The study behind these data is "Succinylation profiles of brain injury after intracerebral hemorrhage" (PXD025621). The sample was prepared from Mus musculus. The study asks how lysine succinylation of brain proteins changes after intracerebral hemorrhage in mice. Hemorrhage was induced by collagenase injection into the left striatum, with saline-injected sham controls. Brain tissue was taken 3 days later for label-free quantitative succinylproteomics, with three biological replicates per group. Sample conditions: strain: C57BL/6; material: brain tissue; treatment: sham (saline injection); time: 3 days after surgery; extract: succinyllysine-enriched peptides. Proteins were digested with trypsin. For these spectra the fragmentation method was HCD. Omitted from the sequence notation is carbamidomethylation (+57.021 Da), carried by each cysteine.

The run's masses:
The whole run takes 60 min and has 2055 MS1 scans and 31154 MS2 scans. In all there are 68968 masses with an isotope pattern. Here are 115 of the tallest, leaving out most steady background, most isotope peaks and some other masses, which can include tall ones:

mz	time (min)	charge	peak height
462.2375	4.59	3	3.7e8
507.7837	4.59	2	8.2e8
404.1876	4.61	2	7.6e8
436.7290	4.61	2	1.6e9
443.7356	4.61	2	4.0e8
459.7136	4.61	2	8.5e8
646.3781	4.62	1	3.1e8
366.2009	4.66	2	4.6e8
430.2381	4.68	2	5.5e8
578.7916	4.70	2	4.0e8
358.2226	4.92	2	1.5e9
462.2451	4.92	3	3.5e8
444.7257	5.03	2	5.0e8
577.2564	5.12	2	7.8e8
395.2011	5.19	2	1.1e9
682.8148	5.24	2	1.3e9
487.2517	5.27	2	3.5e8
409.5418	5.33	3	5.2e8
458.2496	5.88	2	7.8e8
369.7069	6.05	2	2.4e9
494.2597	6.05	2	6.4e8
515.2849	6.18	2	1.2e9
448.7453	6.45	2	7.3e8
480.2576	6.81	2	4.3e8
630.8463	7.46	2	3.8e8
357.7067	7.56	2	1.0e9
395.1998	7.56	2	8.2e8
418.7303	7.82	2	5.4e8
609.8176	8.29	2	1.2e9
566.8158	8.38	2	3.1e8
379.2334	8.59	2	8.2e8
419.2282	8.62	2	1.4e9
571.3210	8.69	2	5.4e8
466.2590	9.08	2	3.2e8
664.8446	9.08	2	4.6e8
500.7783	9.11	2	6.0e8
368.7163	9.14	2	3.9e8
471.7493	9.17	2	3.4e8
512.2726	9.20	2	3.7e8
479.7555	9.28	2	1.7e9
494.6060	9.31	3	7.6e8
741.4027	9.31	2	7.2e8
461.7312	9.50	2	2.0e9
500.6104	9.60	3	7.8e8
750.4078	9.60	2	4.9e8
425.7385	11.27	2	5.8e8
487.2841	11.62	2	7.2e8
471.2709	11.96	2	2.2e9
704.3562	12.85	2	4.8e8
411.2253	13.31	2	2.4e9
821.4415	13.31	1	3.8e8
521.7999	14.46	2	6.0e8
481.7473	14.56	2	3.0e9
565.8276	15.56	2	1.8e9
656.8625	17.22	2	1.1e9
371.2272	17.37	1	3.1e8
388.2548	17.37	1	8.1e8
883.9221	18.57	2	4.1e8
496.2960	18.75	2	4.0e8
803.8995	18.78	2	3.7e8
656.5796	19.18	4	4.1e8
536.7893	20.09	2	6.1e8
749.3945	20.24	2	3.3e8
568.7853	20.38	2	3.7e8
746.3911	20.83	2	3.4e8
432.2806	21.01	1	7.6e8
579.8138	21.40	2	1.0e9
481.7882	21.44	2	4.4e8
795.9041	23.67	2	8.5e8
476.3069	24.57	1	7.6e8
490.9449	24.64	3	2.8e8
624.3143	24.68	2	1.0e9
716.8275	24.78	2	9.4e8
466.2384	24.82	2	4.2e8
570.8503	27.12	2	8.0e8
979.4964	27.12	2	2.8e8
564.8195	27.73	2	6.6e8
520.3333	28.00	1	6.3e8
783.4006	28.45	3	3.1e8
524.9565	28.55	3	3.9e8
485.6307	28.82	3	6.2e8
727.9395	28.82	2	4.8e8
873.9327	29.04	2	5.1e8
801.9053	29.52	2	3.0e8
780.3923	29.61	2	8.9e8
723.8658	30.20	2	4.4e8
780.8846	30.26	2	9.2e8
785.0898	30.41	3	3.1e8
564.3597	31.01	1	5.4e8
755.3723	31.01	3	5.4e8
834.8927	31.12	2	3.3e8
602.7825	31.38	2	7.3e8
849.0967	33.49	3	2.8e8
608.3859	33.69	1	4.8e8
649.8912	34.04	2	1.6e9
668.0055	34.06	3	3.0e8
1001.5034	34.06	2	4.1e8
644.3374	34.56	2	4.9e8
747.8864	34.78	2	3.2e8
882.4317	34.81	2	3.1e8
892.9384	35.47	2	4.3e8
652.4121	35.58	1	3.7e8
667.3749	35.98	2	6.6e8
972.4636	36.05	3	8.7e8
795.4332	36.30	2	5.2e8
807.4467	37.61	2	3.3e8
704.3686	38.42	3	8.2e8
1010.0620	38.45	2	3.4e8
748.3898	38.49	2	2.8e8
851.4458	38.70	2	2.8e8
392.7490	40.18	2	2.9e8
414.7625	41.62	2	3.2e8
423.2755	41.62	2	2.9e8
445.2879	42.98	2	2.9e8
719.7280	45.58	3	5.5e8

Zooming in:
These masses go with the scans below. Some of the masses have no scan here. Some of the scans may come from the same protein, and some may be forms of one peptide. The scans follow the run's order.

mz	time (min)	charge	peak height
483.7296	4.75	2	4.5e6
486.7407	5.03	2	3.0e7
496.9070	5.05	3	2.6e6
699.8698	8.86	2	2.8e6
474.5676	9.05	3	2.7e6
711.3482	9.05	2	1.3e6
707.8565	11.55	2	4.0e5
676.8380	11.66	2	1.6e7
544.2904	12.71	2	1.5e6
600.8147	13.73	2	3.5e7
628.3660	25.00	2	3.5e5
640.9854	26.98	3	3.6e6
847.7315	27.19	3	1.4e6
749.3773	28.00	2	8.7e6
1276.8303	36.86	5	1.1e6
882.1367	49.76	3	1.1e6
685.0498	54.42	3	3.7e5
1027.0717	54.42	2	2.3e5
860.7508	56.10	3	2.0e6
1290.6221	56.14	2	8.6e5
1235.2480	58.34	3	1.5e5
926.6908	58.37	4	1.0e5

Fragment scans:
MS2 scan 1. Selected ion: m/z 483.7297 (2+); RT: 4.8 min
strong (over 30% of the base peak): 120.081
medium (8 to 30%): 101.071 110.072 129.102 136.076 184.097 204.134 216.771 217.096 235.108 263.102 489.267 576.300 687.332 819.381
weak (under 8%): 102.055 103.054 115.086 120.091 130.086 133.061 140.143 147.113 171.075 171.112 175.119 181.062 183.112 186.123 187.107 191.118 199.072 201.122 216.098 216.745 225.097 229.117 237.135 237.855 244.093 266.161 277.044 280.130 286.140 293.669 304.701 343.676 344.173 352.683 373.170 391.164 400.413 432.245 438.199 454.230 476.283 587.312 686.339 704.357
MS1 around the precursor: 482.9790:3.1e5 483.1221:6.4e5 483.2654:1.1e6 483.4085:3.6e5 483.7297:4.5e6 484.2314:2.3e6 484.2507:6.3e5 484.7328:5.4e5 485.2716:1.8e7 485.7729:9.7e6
Putative peptide: FDQSGK(+100.02)GK (near certain, 99%)
Source protein: Tubulin polymerization-promoting protein (Tppp, Q7TQD2)
Fragment annotation: 101.071 imm Q, 120.081 imm F, 129.102 y1-H2O, 130.086 y1-NH3, 147.113 y1, 186.123 y2-H2O, 187.107 y2-NH3, 204.134 y2, 216.098 internal QS, 235.108 a2, 244.093 internal DQ, 263.102 b2, 286.140 internal GK(+100.02), 343.676 y6-H2O++, 352.683 y6++, 373.170 internal SGK(+100.02), 391.164 b3, 432.245 y3, 489.267 y4, 576.300 y5, 687.332 y6-NH3, 704.357 y6, 819.381 y7

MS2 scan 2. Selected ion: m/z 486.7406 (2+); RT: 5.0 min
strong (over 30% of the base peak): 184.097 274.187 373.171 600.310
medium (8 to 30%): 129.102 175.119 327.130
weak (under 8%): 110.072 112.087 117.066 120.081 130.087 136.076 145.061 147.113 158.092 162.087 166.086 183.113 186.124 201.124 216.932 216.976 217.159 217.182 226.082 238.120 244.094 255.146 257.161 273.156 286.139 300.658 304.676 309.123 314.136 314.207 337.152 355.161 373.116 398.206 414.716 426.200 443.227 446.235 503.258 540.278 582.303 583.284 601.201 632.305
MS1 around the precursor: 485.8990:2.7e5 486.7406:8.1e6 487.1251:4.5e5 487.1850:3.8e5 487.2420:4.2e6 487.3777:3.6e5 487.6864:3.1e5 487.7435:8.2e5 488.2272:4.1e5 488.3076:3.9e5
Putative peptide: SGK(+100.02)PGGDVR (near certain, 98%)
Source protein: Succinyl-CoA:3-ketoacid coenzyme A transferase 1, mitochondrial (Oxct1, Q9D0K2)
Fragment annotation: 112.087 imm R-NH3, 117.066 a2, 145.061 b2, 158.092 y1-NH3, 175.119 y1, 257.161 y2-NH3, 274.187 y2, 286.139 internal GK(+100.02), 300.658 y6++, 327.130 internal PGGD, 355.161 b3-H2O, 373.171 b3, 414.716 y7++, 426.200 internal PGGDV, 443.227 y8++, 446.235 y4, 503.258 y5, 582.303 y6-H2O, 583.284 y6-NH3, 600.310 y6

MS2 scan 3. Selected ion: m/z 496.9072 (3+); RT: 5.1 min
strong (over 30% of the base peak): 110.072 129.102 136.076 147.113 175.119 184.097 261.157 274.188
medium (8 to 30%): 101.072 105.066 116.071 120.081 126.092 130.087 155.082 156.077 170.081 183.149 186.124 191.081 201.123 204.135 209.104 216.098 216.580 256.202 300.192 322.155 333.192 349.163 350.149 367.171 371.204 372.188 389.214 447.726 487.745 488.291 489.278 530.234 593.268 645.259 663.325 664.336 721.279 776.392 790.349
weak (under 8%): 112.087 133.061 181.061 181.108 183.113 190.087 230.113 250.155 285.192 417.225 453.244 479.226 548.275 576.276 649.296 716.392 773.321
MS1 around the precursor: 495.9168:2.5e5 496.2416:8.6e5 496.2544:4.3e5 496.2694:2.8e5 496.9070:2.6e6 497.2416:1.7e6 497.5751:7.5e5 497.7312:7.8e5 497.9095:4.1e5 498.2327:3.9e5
Putative peptide: HAGTYDQK(+100.02)VQGGK (near certain, 99%)
Source protein: Tubulin polymerization-promoting protein (Tppp, Q7TQD2)
Fragment annotation: 101.072 imm Q, 110.072 imm H, 129.102 y1-H2O, 130.087 y1-NH3, 136.076 imm Y, 147.113 y1, 181.108 a2, 186.124 y2-H2O, 204.135 y2, 209.104 b2, 230.113 internal AGT, 261.157 y3, 349.163 b4-H2O, 367.171 b4, 371.204 y4-H2O, 372.188 y4-NH3, 389.214 y4, 488.291 y5, 530.234 b5, 645.259 b6, 716.392 y6, 773.321 b7

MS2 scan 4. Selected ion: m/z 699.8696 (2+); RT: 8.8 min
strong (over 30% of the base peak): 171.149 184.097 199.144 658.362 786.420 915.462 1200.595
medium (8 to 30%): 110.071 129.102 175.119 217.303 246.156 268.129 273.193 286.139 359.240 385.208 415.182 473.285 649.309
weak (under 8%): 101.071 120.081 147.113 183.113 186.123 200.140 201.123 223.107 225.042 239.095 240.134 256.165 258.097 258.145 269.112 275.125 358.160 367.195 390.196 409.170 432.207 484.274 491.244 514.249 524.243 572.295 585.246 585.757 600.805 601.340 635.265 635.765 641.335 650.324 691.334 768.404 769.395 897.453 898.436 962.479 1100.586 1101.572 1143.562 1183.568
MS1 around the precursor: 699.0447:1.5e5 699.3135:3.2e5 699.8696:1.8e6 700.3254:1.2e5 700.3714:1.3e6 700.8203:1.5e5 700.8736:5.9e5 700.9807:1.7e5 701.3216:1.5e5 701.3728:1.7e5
Putative peptide: VVGK(+100.02)EQGQNLAR (near certain, 99%)
Source protein: Ras-related protein Rap-1A (Rap1a, P62835) (or a close relative)
Fragment annotation: 101.071 imm Q, 171.149 a2, 175.119 y1, 199.144 b2, 246.156 y2, 256.165 b3, 258.145 internal GK(+100.02)-CO, 286.139 internal GK(+100.02), 358.160 internal K(+100.02)E, 359.240 y3, 385.208 internal VGK(+100.02), 415.182 internal GK(+100.02)E, 473.285 y4, 484.274 b4, 514.249 internal VGK(+100.02)E, 572.295 y9++, 600.805 y10++, 601.340 y5, 641.335 y6-NH3, 658.362 y6, 769.395 y7-NH3, 786.420 y7, 897.453 y8-H2O, 898.436 y8-NH3, 915.462 y8, 1183.568 y10-NH3, 1200.595 y10

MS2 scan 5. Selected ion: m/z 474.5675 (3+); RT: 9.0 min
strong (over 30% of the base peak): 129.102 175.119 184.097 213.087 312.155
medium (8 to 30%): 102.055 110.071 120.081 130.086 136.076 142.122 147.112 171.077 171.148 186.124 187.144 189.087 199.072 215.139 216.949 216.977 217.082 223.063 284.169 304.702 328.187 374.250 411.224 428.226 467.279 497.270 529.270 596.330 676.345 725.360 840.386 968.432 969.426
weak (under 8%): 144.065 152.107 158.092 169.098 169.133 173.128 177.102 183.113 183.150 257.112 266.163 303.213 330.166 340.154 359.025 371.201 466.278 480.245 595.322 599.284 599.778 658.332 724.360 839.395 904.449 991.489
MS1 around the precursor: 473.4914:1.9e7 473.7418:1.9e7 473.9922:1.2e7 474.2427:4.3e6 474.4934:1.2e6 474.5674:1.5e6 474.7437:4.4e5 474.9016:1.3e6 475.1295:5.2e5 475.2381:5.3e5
Putative peptide: LTDTSK(+100.02)FTGSHK (near certain, 99%)
Source protein: Tubulin polymerization-promoting protein (Tppp, Q7TQD2)
Fragment annotation: 110.071 imm H, 120.081 imm F, 129.102 y1-H2O, 130.086 y1-NH3, 147.112 y1, 177.102 y3-H2O++, 187.144 a2, 215.139 b2, 266.163 y2-H2O, 284.169 y2, 312.155 b3-H2O, 330.166 b3, 371.201 y3, 428.226 y4, 529.270 y5, 658.332 y6-H2O, 676.345 y6, 904.449 y7, 991.489 y8

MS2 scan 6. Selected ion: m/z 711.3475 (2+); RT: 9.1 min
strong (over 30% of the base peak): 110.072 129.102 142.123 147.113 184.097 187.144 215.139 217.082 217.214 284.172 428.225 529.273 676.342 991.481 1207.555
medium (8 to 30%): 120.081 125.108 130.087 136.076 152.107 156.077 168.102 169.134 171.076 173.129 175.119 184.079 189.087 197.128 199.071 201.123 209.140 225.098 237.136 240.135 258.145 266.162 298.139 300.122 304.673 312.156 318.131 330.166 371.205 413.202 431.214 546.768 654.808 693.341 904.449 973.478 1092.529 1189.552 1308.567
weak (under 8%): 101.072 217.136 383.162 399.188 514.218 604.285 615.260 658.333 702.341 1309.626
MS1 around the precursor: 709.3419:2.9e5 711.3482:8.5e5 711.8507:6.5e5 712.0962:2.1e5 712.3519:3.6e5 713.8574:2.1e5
The same neutral mass as scan 5, at another charge and at about the same time. Recurring here: scan 5's y1, y2, y3, y4, y5, y6, y7 and y8.
Putative peptide: LTDTSK(+100.02)FTGSHK (near certain, 99%)
Source protein: Tubulin polymerization-promoting protein (Tppp, Q7TQD2)
Fragment annotation: 110.072 imm H, 120.081 imm F, 129.102 y1-H2O, 130.087 y1-NH3, 147.113 y1, 171.076 internal TS-H2O, 187.144 a2, 189.087 internal TS, 197.128 b2-H2O, 199.071 internal TD-H2O, 215.139 b2, 217.082 internal TD, 225.098 internal SH, 266.162 y2-H2O, 284.172 y2, 312.156 b3-H2O, 318.131 internal TDT, 330.166 b3, 371.205 y3, 413.202 b4-H2O, 428.225 y4, 431.214 b4, 529.273 y5, 546.768 y9++, 604.285 y10++, 654.808 y11++, 658.333 y6-H2O, 676.342 y6, 702.341 parent-H2O++, 904.449 y7, 973.478 y8-H2O, 991.481 y8, 1092.529 y9, 1189.552 y10-H2O, 1207.555 y10

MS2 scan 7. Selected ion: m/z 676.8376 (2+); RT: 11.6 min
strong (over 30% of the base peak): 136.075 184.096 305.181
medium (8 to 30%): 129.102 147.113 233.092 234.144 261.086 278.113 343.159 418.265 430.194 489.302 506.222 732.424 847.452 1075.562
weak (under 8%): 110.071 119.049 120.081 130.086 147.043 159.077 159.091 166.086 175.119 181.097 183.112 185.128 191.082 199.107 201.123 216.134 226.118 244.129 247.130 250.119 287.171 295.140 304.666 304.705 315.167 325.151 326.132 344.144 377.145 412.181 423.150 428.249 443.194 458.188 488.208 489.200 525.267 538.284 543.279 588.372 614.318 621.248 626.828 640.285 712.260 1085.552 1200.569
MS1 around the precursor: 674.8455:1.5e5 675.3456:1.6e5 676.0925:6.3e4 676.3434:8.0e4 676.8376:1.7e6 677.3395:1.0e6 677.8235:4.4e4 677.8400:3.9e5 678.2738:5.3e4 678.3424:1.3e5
Putative peptide: YNK(+100.02)DGSVAIASK (very likely, 90%)
Source protein: Succinyl-CoA:3-ketoacid coenzyme A transferase 1, mitochondrial (Oxct1, Q9D0K2)
Fragment annotation: 129.102 y1-H2O, 130.086 y1-NH3, 136.075 imm Y, 147.113 y1, 159.077 internal AS, 185.128 internal AI, 216.134 y2-H2O, 226.118 internal GSV-H2O, 234.144 y2, 244.129 internal GSV, 250.119 a2, 261.086 b2-NH3, 278.113 b2, 287.171 y3-H2O, 305.181 y3, 315.167 internal GSVA, 343.159 internal NK(+100.02), 344.144 internal K(+100.02)D, 418.265 y4, 458.188 internal NK(+100.02)D, 488.208 b3-H2O, 489.200 b3-NH3, 489.302 y5, 506.222 b3, 538.284 y10++, 588.372 y6, 621.248 b4, 732.424 y8, 847.452 y9, 1075.562 y10

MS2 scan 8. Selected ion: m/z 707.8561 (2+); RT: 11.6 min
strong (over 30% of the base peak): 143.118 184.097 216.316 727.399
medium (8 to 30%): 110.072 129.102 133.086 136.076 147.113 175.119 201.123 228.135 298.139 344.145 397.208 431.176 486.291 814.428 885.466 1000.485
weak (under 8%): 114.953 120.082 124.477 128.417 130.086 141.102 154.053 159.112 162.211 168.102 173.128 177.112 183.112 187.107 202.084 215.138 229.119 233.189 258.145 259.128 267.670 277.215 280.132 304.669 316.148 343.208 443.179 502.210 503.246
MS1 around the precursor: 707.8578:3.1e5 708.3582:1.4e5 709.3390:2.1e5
Putative peptide: VSK(+100.02)DASPGSPLEK (near certain, 99%)
Source protein: Hydroxymethylglutaryl-CoA synthase, mitochondrial (Hmgcs2, P54869)
Fragment annotation: 129.102 y1-H2O, 130.086 y1-NH3, 147.113 y1, 159.112 a2, 187.107 b2, 258.145 y2-H2O, 259.128 y2-NH3, 397.208 b3-H2O, 431.176 internal SK(+100.02)D, 486.291 y4, 502.210 internal SK(+100.02)DA, 727.399 y7, 814.428 y8, 885.466 y9, 1000.485 y10

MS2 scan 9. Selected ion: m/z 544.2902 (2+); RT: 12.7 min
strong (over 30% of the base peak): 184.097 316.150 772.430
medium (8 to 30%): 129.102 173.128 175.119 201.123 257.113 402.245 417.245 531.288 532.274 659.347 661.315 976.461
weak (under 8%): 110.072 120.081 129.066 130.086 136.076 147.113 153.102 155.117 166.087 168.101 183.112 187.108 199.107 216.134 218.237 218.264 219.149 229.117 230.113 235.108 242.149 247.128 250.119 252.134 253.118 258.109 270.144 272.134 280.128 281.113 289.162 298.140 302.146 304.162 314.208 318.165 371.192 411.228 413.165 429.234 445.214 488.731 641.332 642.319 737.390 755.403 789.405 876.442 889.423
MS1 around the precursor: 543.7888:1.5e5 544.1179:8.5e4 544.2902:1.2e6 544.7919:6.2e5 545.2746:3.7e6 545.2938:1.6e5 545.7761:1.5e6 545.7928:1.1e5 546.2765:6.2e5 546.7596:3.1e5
Putative peptide: SK(+100.02)LQELNR (near certain, 98%)
Source protein: Small ribosomal subunit protein mS27 (Mrps27, Q8BK72)
Fragment annotation: 175.119 y1, 270.144 b4-H2O++, 272.134 y2-NH3, 289.162 y2, 298.140 b2-H2O, 316.150 b2, 371.192 internal LQE, 402.245 y3, 411.228 b3-H2O, 429.234 b3, 531.288 y4, 641.332 y5-H2O, 642.319 y5-NH3, 659.347 y5, 755.403 y6-NH3, 772.430 y6

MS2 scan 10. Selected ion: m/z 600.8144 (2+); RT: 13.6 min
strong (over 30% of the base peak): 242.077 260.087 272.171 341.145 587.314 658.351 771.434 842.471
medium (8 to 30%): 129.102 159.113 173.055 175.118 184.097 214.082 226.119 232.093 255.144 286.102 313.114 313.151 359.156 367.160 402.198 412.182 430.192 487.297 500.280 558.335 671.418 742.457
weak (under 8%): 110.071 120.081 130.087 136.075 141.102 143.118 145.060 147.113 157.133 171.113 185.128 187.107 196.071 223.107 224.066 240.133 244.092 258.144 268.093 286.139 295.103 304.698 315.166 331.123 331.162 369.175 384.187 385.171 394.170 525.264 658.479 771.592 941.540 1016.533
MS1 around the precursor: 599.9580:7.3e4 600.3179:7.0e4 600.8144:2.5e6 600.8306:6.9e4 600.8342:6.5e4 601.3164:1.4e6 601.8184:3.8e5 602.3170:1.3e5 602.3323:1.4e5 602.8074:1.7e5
Putative peptide: DGSVAIASK(+100.02)PR (near certain, 99%)
Source protein: Succinyl-CoA:3-ketoacid coenzyme A transferase 1, mitochondrial (Oxct1, Q9D0K2)
Fragment annotation: 143.118 internal VA-CO, 145.060 a2, 157.133 internal AI-CO, 159.113 internal SV-CO, 171.113 internal VA, 173.055 b2, 175.118 y1, 185.128 internal AI, 187.107 internal SV, 232.093 a3, 240.133 internal SVA-H2O, 242.077 b3-H2O, 255.144 y2-NH3, 258.144 internal SVA, 260.087 b3, 272.171 y2, 315.166 internal GSVA, 331.162 a4, 341.145 b4-H2O, 359.156 b4, 402.198 a5, 412.182 b5-H2O, 430.192 b5, 500.280 y3, 525.264 b6-H2O, 587.314 y4, 658.351 y5, 771.434 y6, 842.471 y7, 941.540 y8

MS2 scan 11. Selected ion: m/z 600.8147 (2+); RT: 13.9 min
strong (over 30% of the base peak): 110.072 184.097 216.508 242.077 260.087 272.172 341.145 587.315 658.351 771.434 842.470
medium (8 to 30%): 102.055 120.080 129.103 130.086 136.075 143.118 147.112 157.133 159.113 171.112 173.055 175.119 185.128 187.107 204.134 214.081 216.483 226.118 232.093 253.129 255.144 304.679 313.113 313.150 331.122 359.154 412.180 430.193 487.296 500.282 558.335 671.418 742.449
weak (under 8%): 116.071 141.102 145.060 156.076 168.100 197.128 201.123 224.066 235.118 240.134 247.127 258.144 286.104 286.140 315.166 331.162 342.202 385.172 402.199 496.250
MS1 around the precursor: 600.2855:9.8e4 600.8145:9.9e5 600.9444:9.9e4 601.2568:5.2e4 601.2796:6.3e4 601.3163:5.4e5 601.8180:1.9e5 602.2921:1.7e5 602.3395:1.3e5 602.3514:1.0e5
Same precursor as scan 10 and at about the same time. Recurring here: that scan's b5, y1, y2, y3, y4, y5, y6 and y7.
Putative peptide: DGSVAIASK(+100.02)PR (near certain, 99%)
Source protein: Succinyl-CoA:3-ketoacid coenzyme A transferase 1, mitochondrial (Oxct1, Q9D0K2)
Fragment annotation: 143.118 internal VA-CO, 145.060 a2, 157.133 internal AI-CO, 159.113 internal SV-CO, 171.112 internal VA, 173.055 b2, 175.119 y1, 185.128 internal AI, 187.107 internal SV, 232.093 a3, 240.134 internal SVA-H2O, 242.077 b3-H2O, 255.144 y2-NH3, 258.144 internal SVA, 260.087 b3, 272.172 y2, 315.166 internal GSVA, 331.162 a4, 341.145 b4-H2O, 359.154 b4, 402.199 a5, 412.180 b5-H2O, 430.193 b5, 500.282 y3, 587.315 y4, 658.351 y5, 771.434 y6, 842.470 y7

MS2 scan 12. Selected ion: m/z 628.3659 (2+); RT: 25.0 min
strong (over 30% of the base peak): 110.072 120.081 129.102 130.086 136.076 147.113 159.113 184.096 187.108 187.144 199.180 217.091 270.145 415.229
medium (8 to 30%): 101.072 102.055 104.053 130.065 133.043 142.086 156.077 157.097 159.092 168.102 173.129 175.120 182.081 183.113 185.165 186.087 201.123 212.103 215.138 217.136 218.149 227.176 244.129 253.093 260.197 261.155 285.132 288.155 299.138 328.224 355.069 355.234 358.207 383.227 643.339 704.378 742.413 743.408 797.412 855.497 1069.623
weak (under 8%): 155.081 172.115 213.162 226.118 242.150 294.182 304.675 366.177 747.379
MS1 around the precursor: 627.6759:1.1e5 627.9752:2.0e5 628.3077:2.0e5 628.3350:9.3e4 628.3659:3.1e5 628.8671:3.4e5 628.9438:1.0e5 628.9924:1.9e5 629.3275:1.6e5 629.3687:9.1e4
Putative peptide: SVTLLVK(+100.02)GPNK (near certain, 99%)
Source protein: T-complex protein 1 subunit zeta (Cct6a, P80317) (or a close relative)
Fragment annotation: 129.102 y1-H2O, 130.086 y1-NH3, 147.113 y1, 159.113 a2, 187.108 b2, 244.129 y2-NH3, 261.155 y2, 270.145 b3-H2O, 288.155 b3, 328.224 internal TLL, 358.207 y3, 383.227 b4-H2O, 415.229 y4, 643.339 y5, 742.413 y6, 855.497 y7, 1069.623 y9

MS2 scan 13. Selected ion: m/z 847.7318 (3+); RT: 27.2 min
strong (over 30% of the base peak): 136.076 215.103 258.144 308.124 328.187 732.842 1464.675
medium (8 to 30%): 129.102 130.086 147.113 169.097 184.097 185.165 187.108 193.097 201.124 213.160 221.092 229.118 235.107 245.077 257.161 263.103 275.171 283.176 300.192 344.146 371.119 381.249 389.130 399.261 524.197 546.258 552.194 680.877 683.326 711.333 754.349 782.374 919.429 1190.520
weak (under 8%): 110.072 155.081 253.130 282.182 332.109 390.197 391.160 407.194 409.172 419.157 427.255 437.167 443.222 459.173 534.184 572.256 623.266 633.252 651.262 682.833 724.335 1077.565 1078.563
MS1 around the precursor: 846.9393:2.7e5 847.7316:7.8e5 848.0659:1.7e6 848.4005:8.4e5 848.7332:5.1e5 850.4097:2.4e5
Putative peptide: VDLVDESGYVPGYK(+100.02)HAGTYDQK (very likely, 90%)
Source protein: Tubulin polymerization-promoting protein (Tppp, Q7TQD2)
Fragment annotation: 110.072 imm H, 129.102 y1-H2O, 130.086 y1-NH3, 136.076 imm Y, 147.113 y1, 155.081 internal PG, 185.165 internal LV-CO, 187.108 a2, 193.097 internal GY-CO, 201.124 internal DL-CO, 213.160 internal LV, 215.103 b2, 221.092 internal GY, 229.118 internal DL, 245.077 internal DE, 257.161 y2-H2O, 258.144 y2-NH3, 275.171 y2, 300.192 a3, 308.124 internal SGY, 328.187 b3, 332.109 internal DES, 344.146 internal VDE, 389.130 internal DESG, 390.197 y3, 399.261 a4, 407.194 internal SGYV, 427.255 b4, 437.167 internal ESGY, 546.258 internal PGYK(+100.02), 711.333 y6, 724.335 y12-NH3++, 732.842 y12++, 754.349 internal PGYK(+100.02)HA, 782.374 y7, 919.429 y8, 1464.675 y12

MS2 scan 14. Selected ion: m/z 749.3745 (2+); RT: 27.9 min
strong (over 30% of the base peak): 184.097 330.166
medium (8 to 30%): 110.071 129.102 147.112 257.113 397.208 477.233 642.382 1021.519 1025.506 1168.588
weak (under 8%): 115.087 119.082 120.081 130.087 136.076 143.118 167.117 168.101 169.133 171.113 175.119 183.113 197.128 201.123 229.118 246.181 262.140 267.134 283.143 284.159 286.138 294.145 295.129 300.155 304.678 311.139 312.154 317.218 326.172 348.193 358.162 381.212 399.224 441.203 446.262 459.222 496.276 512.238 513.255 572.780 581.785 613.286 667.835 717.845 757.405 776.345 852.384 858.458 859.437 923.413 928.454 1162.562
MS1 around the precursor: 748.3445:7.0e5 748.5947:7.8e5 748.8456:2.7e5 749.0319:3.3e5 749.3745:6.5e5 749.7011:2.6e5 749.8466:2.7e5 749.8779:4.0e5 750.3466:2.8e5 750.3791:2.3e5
Putative peptide: TK(+100.02)FYTDPVEAVK (very likely, 90%)
Source protein: Succinyl-CoA:3-ketoacid coenzyme A transferase 1, mitochondrial (Oxct1, Q9D0K2)
Fragment annotation: 120.081 imm F, 129.102 y1-H2O, 130.087 y1-NH3, 136.076 imm Y, 147.112 y1, 246.181 y2, 300.155 internal VEA, 312.154 b2-H2O, 317.218 y3, 326.172 internal PVE, 330.166 b2, 397.208 internal PVEA, 399.224 internal VEAV, 446.262 y4, 459.222 b3-H2O, 477.233 b3, 496.276 internal PVEAV, 642.382 y6, 757.405 y7, 858.458 y8, 1021.519 y9, 1168.588 y10

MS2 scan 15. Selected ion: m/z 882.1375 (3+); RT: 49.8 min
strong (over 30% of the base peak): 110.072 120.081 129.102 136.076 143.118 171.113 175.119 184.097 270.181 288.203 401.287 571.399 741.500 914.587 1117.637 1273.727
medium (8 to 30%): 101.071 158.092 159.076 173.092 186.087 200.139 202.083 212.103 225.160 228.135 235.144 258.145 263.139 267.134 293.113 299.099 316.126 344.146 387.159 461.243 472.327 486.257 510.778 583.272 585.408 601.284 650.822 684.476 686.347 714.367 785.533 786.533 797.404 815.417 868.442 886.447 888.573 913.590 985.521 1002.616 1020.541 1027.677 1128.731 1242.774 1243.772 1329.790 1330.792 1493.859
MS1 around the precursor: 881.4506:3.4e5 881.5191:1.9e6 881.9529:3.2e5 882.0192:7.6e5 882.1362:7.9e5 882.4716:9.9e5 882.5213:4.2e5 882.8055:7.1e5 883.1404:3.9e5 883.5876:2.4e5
Putative peptide: TGVK(+100.02)DLTAVSNNAGVDNFGLGLLLR (near certain, 99%)
Source protein: Succinyl-CoA:3-ketoacid coenzyme A transferase 1, mitochondrial (Oxct1, Q9D0K2)
Fragment annotation: 120.081 imm F, 143.118 internal AV-CO, 158.092 y1-NH3, 159.076 b2, 171.113 internal AV, 173.092 internal TA, 175.119 y1, 186.087 internal NA, 202.083 internal SN, 228.135 internal AGV, 258.145 b3, 288.203 y2, 316.126 internal SNN, 344.146 internal K(+100.02)D, 387.159 internal SNNA, 401.287 y3, 486.257 b4, 571.399 y5, 583.272 b5-H2O, 601.284 b5, 650.822 b12++, 684.476 y6, 686.347 b13++, 714.367 b6, 741.500 y7, 797.404 b7-H2O, 815.417 b7, 868.442 b8-H2O, 886.447 b8, 888.573 y8, 985.521 b9, 1002.616 y9, 1117.637 y10, 1273.727 y12

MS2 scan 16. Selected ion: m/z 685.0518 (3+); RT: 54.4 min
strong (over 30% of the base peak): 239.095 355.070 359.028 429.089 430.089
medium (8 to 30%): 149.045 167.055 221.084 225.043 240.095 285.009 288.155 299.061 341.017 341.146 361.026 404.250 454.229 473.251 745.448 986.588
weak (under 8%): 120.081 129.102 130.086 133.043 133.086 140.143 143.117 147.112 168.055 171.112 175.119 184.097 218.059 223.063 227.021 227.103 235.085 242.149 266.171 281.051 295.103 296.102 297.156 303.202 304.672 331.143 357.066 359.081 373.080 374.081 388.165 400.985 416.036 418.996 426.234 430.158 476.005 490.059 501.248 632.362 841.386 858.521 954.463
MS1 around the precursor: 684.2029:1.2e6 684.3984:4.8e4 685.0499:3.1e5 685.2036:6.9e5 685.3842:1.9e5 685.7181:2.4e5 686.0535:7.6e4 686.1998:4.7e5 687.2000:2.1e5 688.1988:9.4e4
Putative peptide: GLCGIPENLIGALLK(+100.02)TGVK (toss-up, 40%)
Source protein: Succinyl-CoA:3-ketoacid coenzyme A transferase 1, mitochondrial (Oxct1, Q9D0K2), if the peptide is right
Fragment annotation: 129.102 y1-H2O, 130.086 y1-NH3, 133.043 imm C(cam), 143.117 a2, 147.112 y1, 171.112 b2, 303.202 y3, 331.143 b3, 388.165 b4, 404.250 y4, 473.251 a5, 501.248 b5, 632.362 y5, 745.448 y6, 841.386 b8, 858.521 y7, 954.463 b9, 986.588 y9

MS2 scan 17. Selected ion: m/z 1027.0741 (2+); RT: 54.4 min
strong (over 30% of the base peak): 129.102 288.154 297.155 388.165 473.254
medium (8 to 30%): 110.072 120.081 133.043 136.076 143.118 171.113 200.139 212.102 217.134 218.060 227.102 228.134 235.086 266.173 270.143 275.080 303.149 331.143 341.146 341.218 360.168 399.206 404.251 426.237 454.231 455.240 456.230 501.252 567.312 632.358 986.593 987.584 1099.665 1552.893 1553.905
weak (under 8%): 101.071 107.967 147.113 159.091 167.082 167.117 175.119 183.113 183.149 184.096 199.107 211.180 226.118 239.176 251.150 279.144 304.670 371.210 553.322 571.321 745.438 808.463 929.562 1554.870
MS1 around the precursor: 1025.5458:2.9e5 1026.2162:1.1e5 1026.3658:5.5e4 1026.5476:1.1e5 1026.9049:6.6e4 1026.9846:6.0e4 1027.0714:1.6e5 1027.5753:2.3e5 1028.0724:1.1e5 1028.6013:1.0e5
Putative peptide: GLCGIPENLIGALLK(+100.02)TGVK (very likely, 90%)
Source protein: Succinyl-CoA:3-ketoacid coenzyme A transferase 1, mitochondrial (Oxct1, Q9D0K2)
Fragment annotation: 129.102 y1-H2O, 133.043 imm C(cam), 143.118 a2, 147.113 y1, 171.113 b2, 303.149 a3, 331.143 b3, 341.146 internal PEN, 341.218 internal NLI, 360.168 a4, 388.165 b4, 404.251 y4, 454.231 internal IPEN, 473.254 a5, 501.252 b5, 567.312 internal PENLI, 632.358 y5, 745.438 y6, 929.562 y8, 986.593 y9, 1099.665 y10, 1552.893 y14, 1553.905 y14 isotope

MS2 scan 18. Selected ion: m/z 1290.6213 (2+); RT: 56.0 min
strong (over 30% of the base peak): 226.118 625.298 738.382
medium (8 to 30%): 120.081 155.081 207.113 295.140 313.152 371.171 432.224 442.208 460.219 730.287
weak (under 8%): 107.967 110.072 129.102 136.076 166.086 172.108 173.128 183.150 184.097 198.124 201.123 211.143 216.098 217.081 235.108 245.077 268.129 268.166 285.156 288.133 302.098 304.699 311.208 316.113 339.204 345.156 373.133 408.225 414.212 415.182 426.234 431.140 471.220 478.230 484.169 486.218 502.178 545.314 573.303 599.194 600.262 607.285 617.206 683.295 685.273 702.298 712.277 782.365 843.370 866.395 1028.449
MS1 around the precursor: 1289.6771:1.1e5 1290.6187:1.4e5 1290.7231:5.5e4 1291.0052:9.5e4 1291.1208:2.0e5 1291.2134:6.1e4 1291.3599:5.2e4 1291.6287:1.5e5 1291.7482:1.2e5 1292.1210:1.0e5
Putative peptide: DEADADLINAGK(+100.02)ETVTVLPGASFF (very likely, 90%)
Source protein: Succinyl-CoA:3-ketoacid coenzyme A transferase 1, mitochondrial (Oxct1, Q9D0K2)
Fragment annotation: 120.081 imm F, 155.081 internal PG, 166.086 y1, 173.128 internal TV-CO, 183.150 internal LP-CO, 201.123 internal TV, 207.113 internal SF-CO, 211.143 internal LP, 216.098 internal GAS, 217.081 a2, 226.118 internal PGA, 235.108 internal SF, 245.077 b2, 268.166 internal LPG, 302.098 internal DAD, 313.152 y2, 316.113 b3, 339.204 internal LPGA, 373.133 internal ADAD, 415.182 internal GK(+100.02)E, 431.140 b4, 460.219 internal PGASF, 471.220 y4, 484.169 b5-H2O, 486.218 internal AGK(+100.02)E, 502.178 b5, 599.194 b6-H2O, 607.285 y6-H2O, 617.206 b6, 625.298 y6, 702.298 a7, 712.277 b7-H2O, 730.287 b7, 738.382 y7, 843.370 b8, 1028.449 b10

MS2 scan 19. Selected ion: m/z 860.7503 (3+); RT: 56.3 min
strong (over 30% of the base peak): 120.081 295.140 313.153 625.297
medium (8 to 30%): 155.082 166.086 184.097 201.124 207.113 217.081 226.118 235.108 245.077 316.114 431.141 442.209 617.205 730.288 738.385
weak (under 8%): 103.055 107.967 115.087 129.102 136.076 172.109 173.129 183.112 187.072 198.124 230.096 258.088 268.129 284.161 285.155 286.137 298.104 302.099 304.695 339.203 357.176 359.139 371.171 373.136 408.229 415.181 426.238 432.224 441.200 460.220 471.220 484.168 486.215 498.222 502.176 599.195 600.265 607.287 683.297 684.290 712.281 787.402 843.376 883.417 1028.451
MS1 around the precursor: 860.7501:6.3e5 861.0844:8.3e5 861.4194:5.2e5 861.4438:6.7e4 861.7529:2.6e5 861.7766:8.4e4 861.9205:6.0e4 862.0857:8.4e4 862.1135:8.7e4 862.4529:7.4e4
The same neutral mass as scan 18, at another charge and at about the same time. Recurring here: scan 18's b7, b8, b10, y1, y2, y4, y6 and y7.
Putative peptide: DEADADLINAGK(+100.02)ETVTVLPGASFF (very likely, 90%)
Source protein: Succinyl-CoA:3-ketoacid coenzyme A transferase 1, mitochondrial (Oxct1, Q9D0K2)
Fragment annotation: 120.081 imm F, 155.082 internal PG, 166.086 y1, 173.129 internal TV-CO, 183.112 internal TV-H2O, 187.072 internal AD, 201.124 internal TV, 207.113 internal SF-CO, 217.081 a2, 226.118 internal PGA, 235.108 internal SF, 245.077 b2, 286.137 internal GK(+100.02), 298.104 b3-H2O, 302.099 internal DAD, 313.153 y2, 316.114 b3, 339.203 internal LPGA, 357.176 internal AGK(+100.02), 373.136 internal ADAD, 415.181 internal GK(+100.02)E, 431.141 b4, 460.220 internal PGASF, 471.220 y4, 484.168 b5-H2O, 502.176 b5, 599.195 b6-H2O, 607.287 y6-H2O, 617.205 b6, 625.297 y6, 712.281 b7-H2O, 730.288 b7, 738.385 y7, 843.376 b8, 1028.451 b10

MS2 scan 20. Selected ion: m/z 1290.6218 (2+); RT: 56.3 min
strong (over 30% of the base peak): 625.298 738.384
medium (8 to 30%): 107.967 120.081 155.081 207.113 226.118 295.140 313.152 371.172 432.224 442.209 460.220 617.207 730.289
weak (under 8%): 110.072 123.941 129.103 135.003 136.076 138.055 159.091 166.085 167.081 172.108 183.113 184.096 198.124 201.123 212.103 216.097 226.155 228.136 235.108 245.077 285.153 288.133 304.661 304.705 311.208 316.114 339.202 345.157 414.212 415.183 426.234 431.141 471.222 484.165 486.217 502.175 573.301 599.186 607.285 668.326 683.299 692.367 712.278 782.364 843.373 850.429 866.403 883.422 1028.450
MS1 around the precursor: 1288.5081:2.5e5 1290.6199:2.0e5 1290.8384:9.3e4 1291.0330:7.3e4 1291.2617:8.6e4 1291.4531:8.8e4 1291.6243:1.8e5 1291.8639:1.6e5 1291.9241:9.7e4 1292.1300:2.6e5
Same neutral mass as scan 19, in a different charge state and at about the same time. The peaks in common include scan 19's b7, b8, b10, y1, y2, y4, y6 and y7.
Putative peptide: DEADADLINAGK(+100.02)ETVTVLPGASFF (very likely, 90%)
Source protein: Succinyl-CoA:3-ketoacid coenzyme A transferase 1, mitochondrial (Oxct1, Q9D0K2)
Fragment annotation: 120.081 imm F, 155.081 internal PG, 166.085 y1, 183.113 internal TV-H2O, 201.123 internal TV, 207.113 internal SF-CO, 216.097 internal GAS, 226.118 internal PGA, 228.136 internal IN, 235.108 internal SF, 245.077 b2, 313.152 y2, 316.114 b3, 339.202 internal LPGA, 415.183 internal GK(+100.02)E, 431.141 b4, 460.220 internal PGASF, 471.222 y4, 484.165 b5-H2O, 486.217 internal AGK(+100.02)E, 502.175 b5, 599.186 b6-H2O, 607.285 y6-H2O, 617.207 b6, 625.298 y6, 712.278 b7-H2O, 730.289 b7, 738.384 y7, 843.373 b8, 1028.450 b10

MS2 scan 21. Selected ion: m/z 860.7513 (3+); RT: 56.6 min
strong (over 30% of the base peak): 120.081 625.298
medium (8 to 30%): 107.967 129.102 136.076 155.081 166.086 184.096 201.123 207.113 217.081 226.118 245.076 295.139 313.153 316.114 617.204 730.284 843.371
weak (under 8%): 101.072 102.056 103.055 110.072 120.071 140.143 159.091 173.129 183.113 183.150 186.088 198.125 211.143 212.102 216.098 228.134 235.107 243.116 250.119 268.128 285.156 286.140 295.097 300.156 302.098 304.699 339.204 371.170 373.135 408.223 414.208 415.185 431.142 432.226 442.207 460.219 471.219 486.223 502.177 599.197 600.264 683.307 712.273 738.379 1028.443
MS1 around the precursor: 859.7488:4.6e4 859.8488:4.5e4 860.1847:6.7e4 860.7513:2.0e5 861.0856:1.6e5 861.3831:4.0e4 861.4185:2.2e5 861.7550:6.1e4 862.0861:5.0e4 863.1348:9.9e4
Same precursor as scan 19 and at about the same time. Recurring here: that scan's b7, b8, b10, y1, y2, y4, y6 and y7.
Putative peptide: DEADADLINAGK(+100.02)ETVTVLPGASFF (very likely, 90%)
Source protein: Succinyl-CoA:3-ketoacid coenzyme A transferase 1, mitochondrial (Oxct1, Q9D0K2)
Fragment annotation: 102.056 imm E, 120.081 imm F, 155.081 internal PG, 166.086 y1, 173.129 internal TV-CO, 183.113 internal TV-H2O, 183.150 internal LP-CO, 186.088 internal NA, 201.123 internal TV, 207.113 internal SF-CO, 211.143 internal LP, 216.098 internal GAS, 217.081 a2, 226.118 internal PGA, 228.134 internal IN, 235.107 internal SF, 245.076 b2, 286.140 internal GK(+100.02), 300.156 internal ADL, 302.098 internal DAD, 313.153 y2, 316.114 b3, 339.204 internal LPGA, 373.135 internal ADAD, 415.185 internal GK(+100.02)E, 431.142 b4, 460.219 internal PGASF, 471.219 y4, 502.177 b5, 599.197 b6-H2O, 617.204 b6, 625.298 y6, 712.273 b7-H2O, 730.284 b7, 738.379 y7, 843.371 b8, 1028.443 b10

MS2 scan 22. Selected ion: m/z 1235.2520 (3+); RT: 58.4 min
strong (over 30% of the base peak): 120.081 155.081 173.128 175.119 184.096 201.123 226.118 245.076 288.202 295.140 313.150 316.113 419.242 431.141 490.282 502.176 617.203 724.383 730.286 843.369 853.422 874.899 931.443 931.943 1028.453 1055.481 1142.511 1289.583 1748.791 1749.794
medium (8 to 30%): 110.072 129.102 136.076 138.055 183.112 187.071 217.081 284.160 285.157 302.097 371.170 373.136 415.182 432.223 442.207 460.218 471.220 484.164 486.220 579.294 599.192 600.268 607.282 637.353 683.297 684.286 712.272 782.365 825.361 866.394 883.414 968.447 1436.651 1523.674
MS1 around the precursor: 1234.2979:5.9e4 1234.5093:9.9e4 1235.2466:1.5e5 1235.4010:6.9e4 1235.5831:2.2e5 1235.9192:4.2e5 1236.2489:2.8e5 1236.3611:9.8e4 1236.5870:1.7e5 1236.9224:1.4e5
Compared with scan 21, the neutral mass is about 1123.50 Da heavier. Shared peaks include scan 21's b2, b3, b4, b5, b6, b7, b8 and b10. Shifted by that mass: that scan's y1 to 1289.583 (y11 here), y2 to 1436.651 (y12 here), y6 to 1748.791 (y16 here).
Putative peptide: DEADADLINAGK(+100.02)ETVTVLPGASFFSSDESFAMIR (near certain, 99%)
Source protein: Succinyl-CoA:3-ketoacid coenzyme A transferase 1, mitochondrial (Oxct1, Q9D0K2)
Fragment annotation: 120.081 imm F, 155.081 internal PG, 173.128 internal TV-CO, 175.119 y1, 183.112 internal TV-H2O, 187.071 internal AD, 201.123 internal TV, 217.081 a2, 226.118 internal PGA, 245.076 b2, 288.202 y2, 302.097 internal DAD, 313.150 internal PGAS, 316.113 b3, 373.136 internal ADAD, 415.182 internal GK(+100.02)E, 419.242 y3, 431.141 b4, 460.218 internal PGASF, 471.220 internal NAGK(+100.02), 484.164 b5-H2O, 486.220 internal AGK(+100.02)E, 490.282 y4, 502.176 b5, 599.192 b6-H2O, 607.282 internal PGASFF, 617.203 b6, 637.353 y5, 712.272 b7-H2O, 724.383 y6, 730.286 b7, 825.361 b8-H2O, 843.369 b8, 853.422 y7, 866.394 y16-NH3++, 874.899 y16++, 931.443 y17++, 931.943 y17++ isotope, 968.447 y8, 1028.453 b10, 1055.481 y9, 1142.511 y10, 1289.583 y11, 1436.651 y12, 1523.674 y13, 1748.791 y16, 1749.794 y16 isotope

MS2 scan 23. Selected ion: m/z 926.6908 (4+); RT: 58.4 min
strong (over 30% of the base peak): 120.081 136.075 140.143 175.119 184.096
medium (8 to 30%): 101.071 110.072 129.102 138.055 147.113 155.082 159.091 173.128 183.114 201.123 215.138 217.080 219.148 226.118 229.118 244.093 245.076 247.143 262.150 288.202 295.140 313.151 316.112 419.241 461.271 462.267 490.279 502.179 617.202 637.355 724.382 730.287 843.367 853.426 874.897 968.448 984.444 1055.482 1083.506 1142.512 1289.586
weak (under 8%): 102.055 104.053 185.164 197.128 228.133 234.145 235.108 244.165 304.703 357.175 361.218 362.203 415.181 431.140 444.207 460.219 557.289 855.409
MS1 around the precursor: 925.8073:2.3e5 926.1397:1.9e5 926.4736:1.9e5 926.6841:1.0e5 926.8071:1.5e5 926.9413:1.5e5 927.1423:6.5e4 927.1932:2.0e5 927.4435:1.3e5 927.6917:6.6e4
Same neutral mass as scan 22, at another charge and at about the same time. The peaks in common include scan 22's y4, y6, y7, y8, y9, y10, y11 and y16++.
Putative peptide: DEADADLINAGK(+100.02)ETVTVLPGASFFSSDESFAMIR (near certain, 99%)
Source protein: Succinyl-CoA:3-ketoacid coenzyme A transferase 1, mitochondrial (Oxct1, Q9D0K2)
Fragment annotation: 102.055 imm E, 104.053 imm M, 120.081 imm F, 155.082 internal PG, 173.128 internal TV-CO, 175.119 y1, 183.114 internal TV-H2O, 201.123 internal TV, 217.080 a2, 226.118 internal PGA, 228.133 internal IN, 229.118 internal DL, 235.108 internal SF, 245.076 b2, 288.202 y2, 313.151 internal PGAS, 316.112 b3, 357.175 internal AGK(+100.02), 415.181 internal GK(+100.02)E, 419.241 y3, 431.140 b4, 460.219 internal PGASF, 490.279 y4, 502.179 b5, 617.202 b6, 724.382 y6, 730.287 b7, 843.367 b8, 853.426 y7, 874.897 y16++, 968.448 y8, 1055.482 y9, 1142.512 y10, 1289.586 y11

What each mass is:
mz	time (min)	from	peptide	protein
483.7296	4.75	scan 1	FDQSGK(+100.02)GK	Tppp
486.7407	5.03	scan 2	SGK(+100.02)PGGDVR	Oxct1
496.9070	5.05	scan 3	HAGTYDQK(+100.02)VQGGK	Tppp
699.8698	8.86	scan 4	VVGK(+100.02)EQGQNLAR	Rap1a (or a close relative)
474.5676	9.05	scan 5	LTDTSK(+100.02)FTGSHK	Tppp
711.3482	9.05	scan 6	LTDTSK(+100.02)FTGSHK	Tppp
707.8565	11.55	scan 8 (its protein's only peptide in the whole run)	VSK(+100.02)DASPGSPLEK	Hmgcs2 (rests on one peptide)
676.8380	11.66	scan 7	YNK(+100.02)DGSVAIASK	Oxct1
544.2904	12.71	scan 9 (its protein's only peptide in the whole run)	SK(+100.02)LQELNR	Mrps27 (rests on one peptide)
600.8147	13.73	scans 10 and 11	DGSVAIASK(+100.02)PR	Oxct1
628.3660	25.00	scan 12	SVTLLVK(+100.02)GPNK	Cct6a (or a close relative)
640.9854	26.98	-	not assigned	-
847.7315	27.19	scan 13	VDLVDESGYVPGYK(+100.02)HAGTYDQK	Tppp
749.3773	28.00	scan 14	TK(+100.02)FYTDPVEAVK	Oxct1
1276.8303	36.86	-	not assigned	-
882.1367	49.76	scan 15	TGVK(+100.02)DLTAVSNNAGVDNFGLGLLLR	Oxct1
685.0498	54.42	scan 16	GLCGIPENLIGALLK(+100.02)TGVK (only a guess)	Oxct1, if the peptide is right
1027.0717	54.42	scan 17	GLCGIPENLIGALLK(+100.02)TGVK	Oxct1
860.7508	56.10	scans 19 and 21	DEADADLINAGK(+100.02)ETVTVLPGASFF	Oxct1
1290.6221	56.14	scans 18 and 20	DEADADLINAGK(+100.02)ETVTVLPGASFF	Oxct1
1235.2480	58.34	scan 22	DEADADLINAGK(+100.02)ETVTVLPGASFFSSDESFAMIR	Oxct1
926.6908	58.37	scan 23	DEADADLINAGK(+100.02)ETVTVLPGASFFSSDESFAMIR	Oxct1

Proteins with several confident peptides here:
- Scans 1, 3, 5, 6 and 13: 4 peptides of Tubulin polymerization-promoting protein (Tppp, Q7TQD2). These scans cover residues 165-176, 179-186 and 192-218 of its 218 residues.
- Scans 2, 7, 10, 11, 14, 15, 17, 18, 19, 20, 21, 22 and 23: 8 peptides of Succinyl-CoA:3-ketoacid coenzyme A transferase 1, mitochondrial (Oxct1, Q9D0K2). These scans cover residues 40-51, 65-104, 174-187, 294-302 and 357-390 of its 520 residues. Scan 16 may belong here too.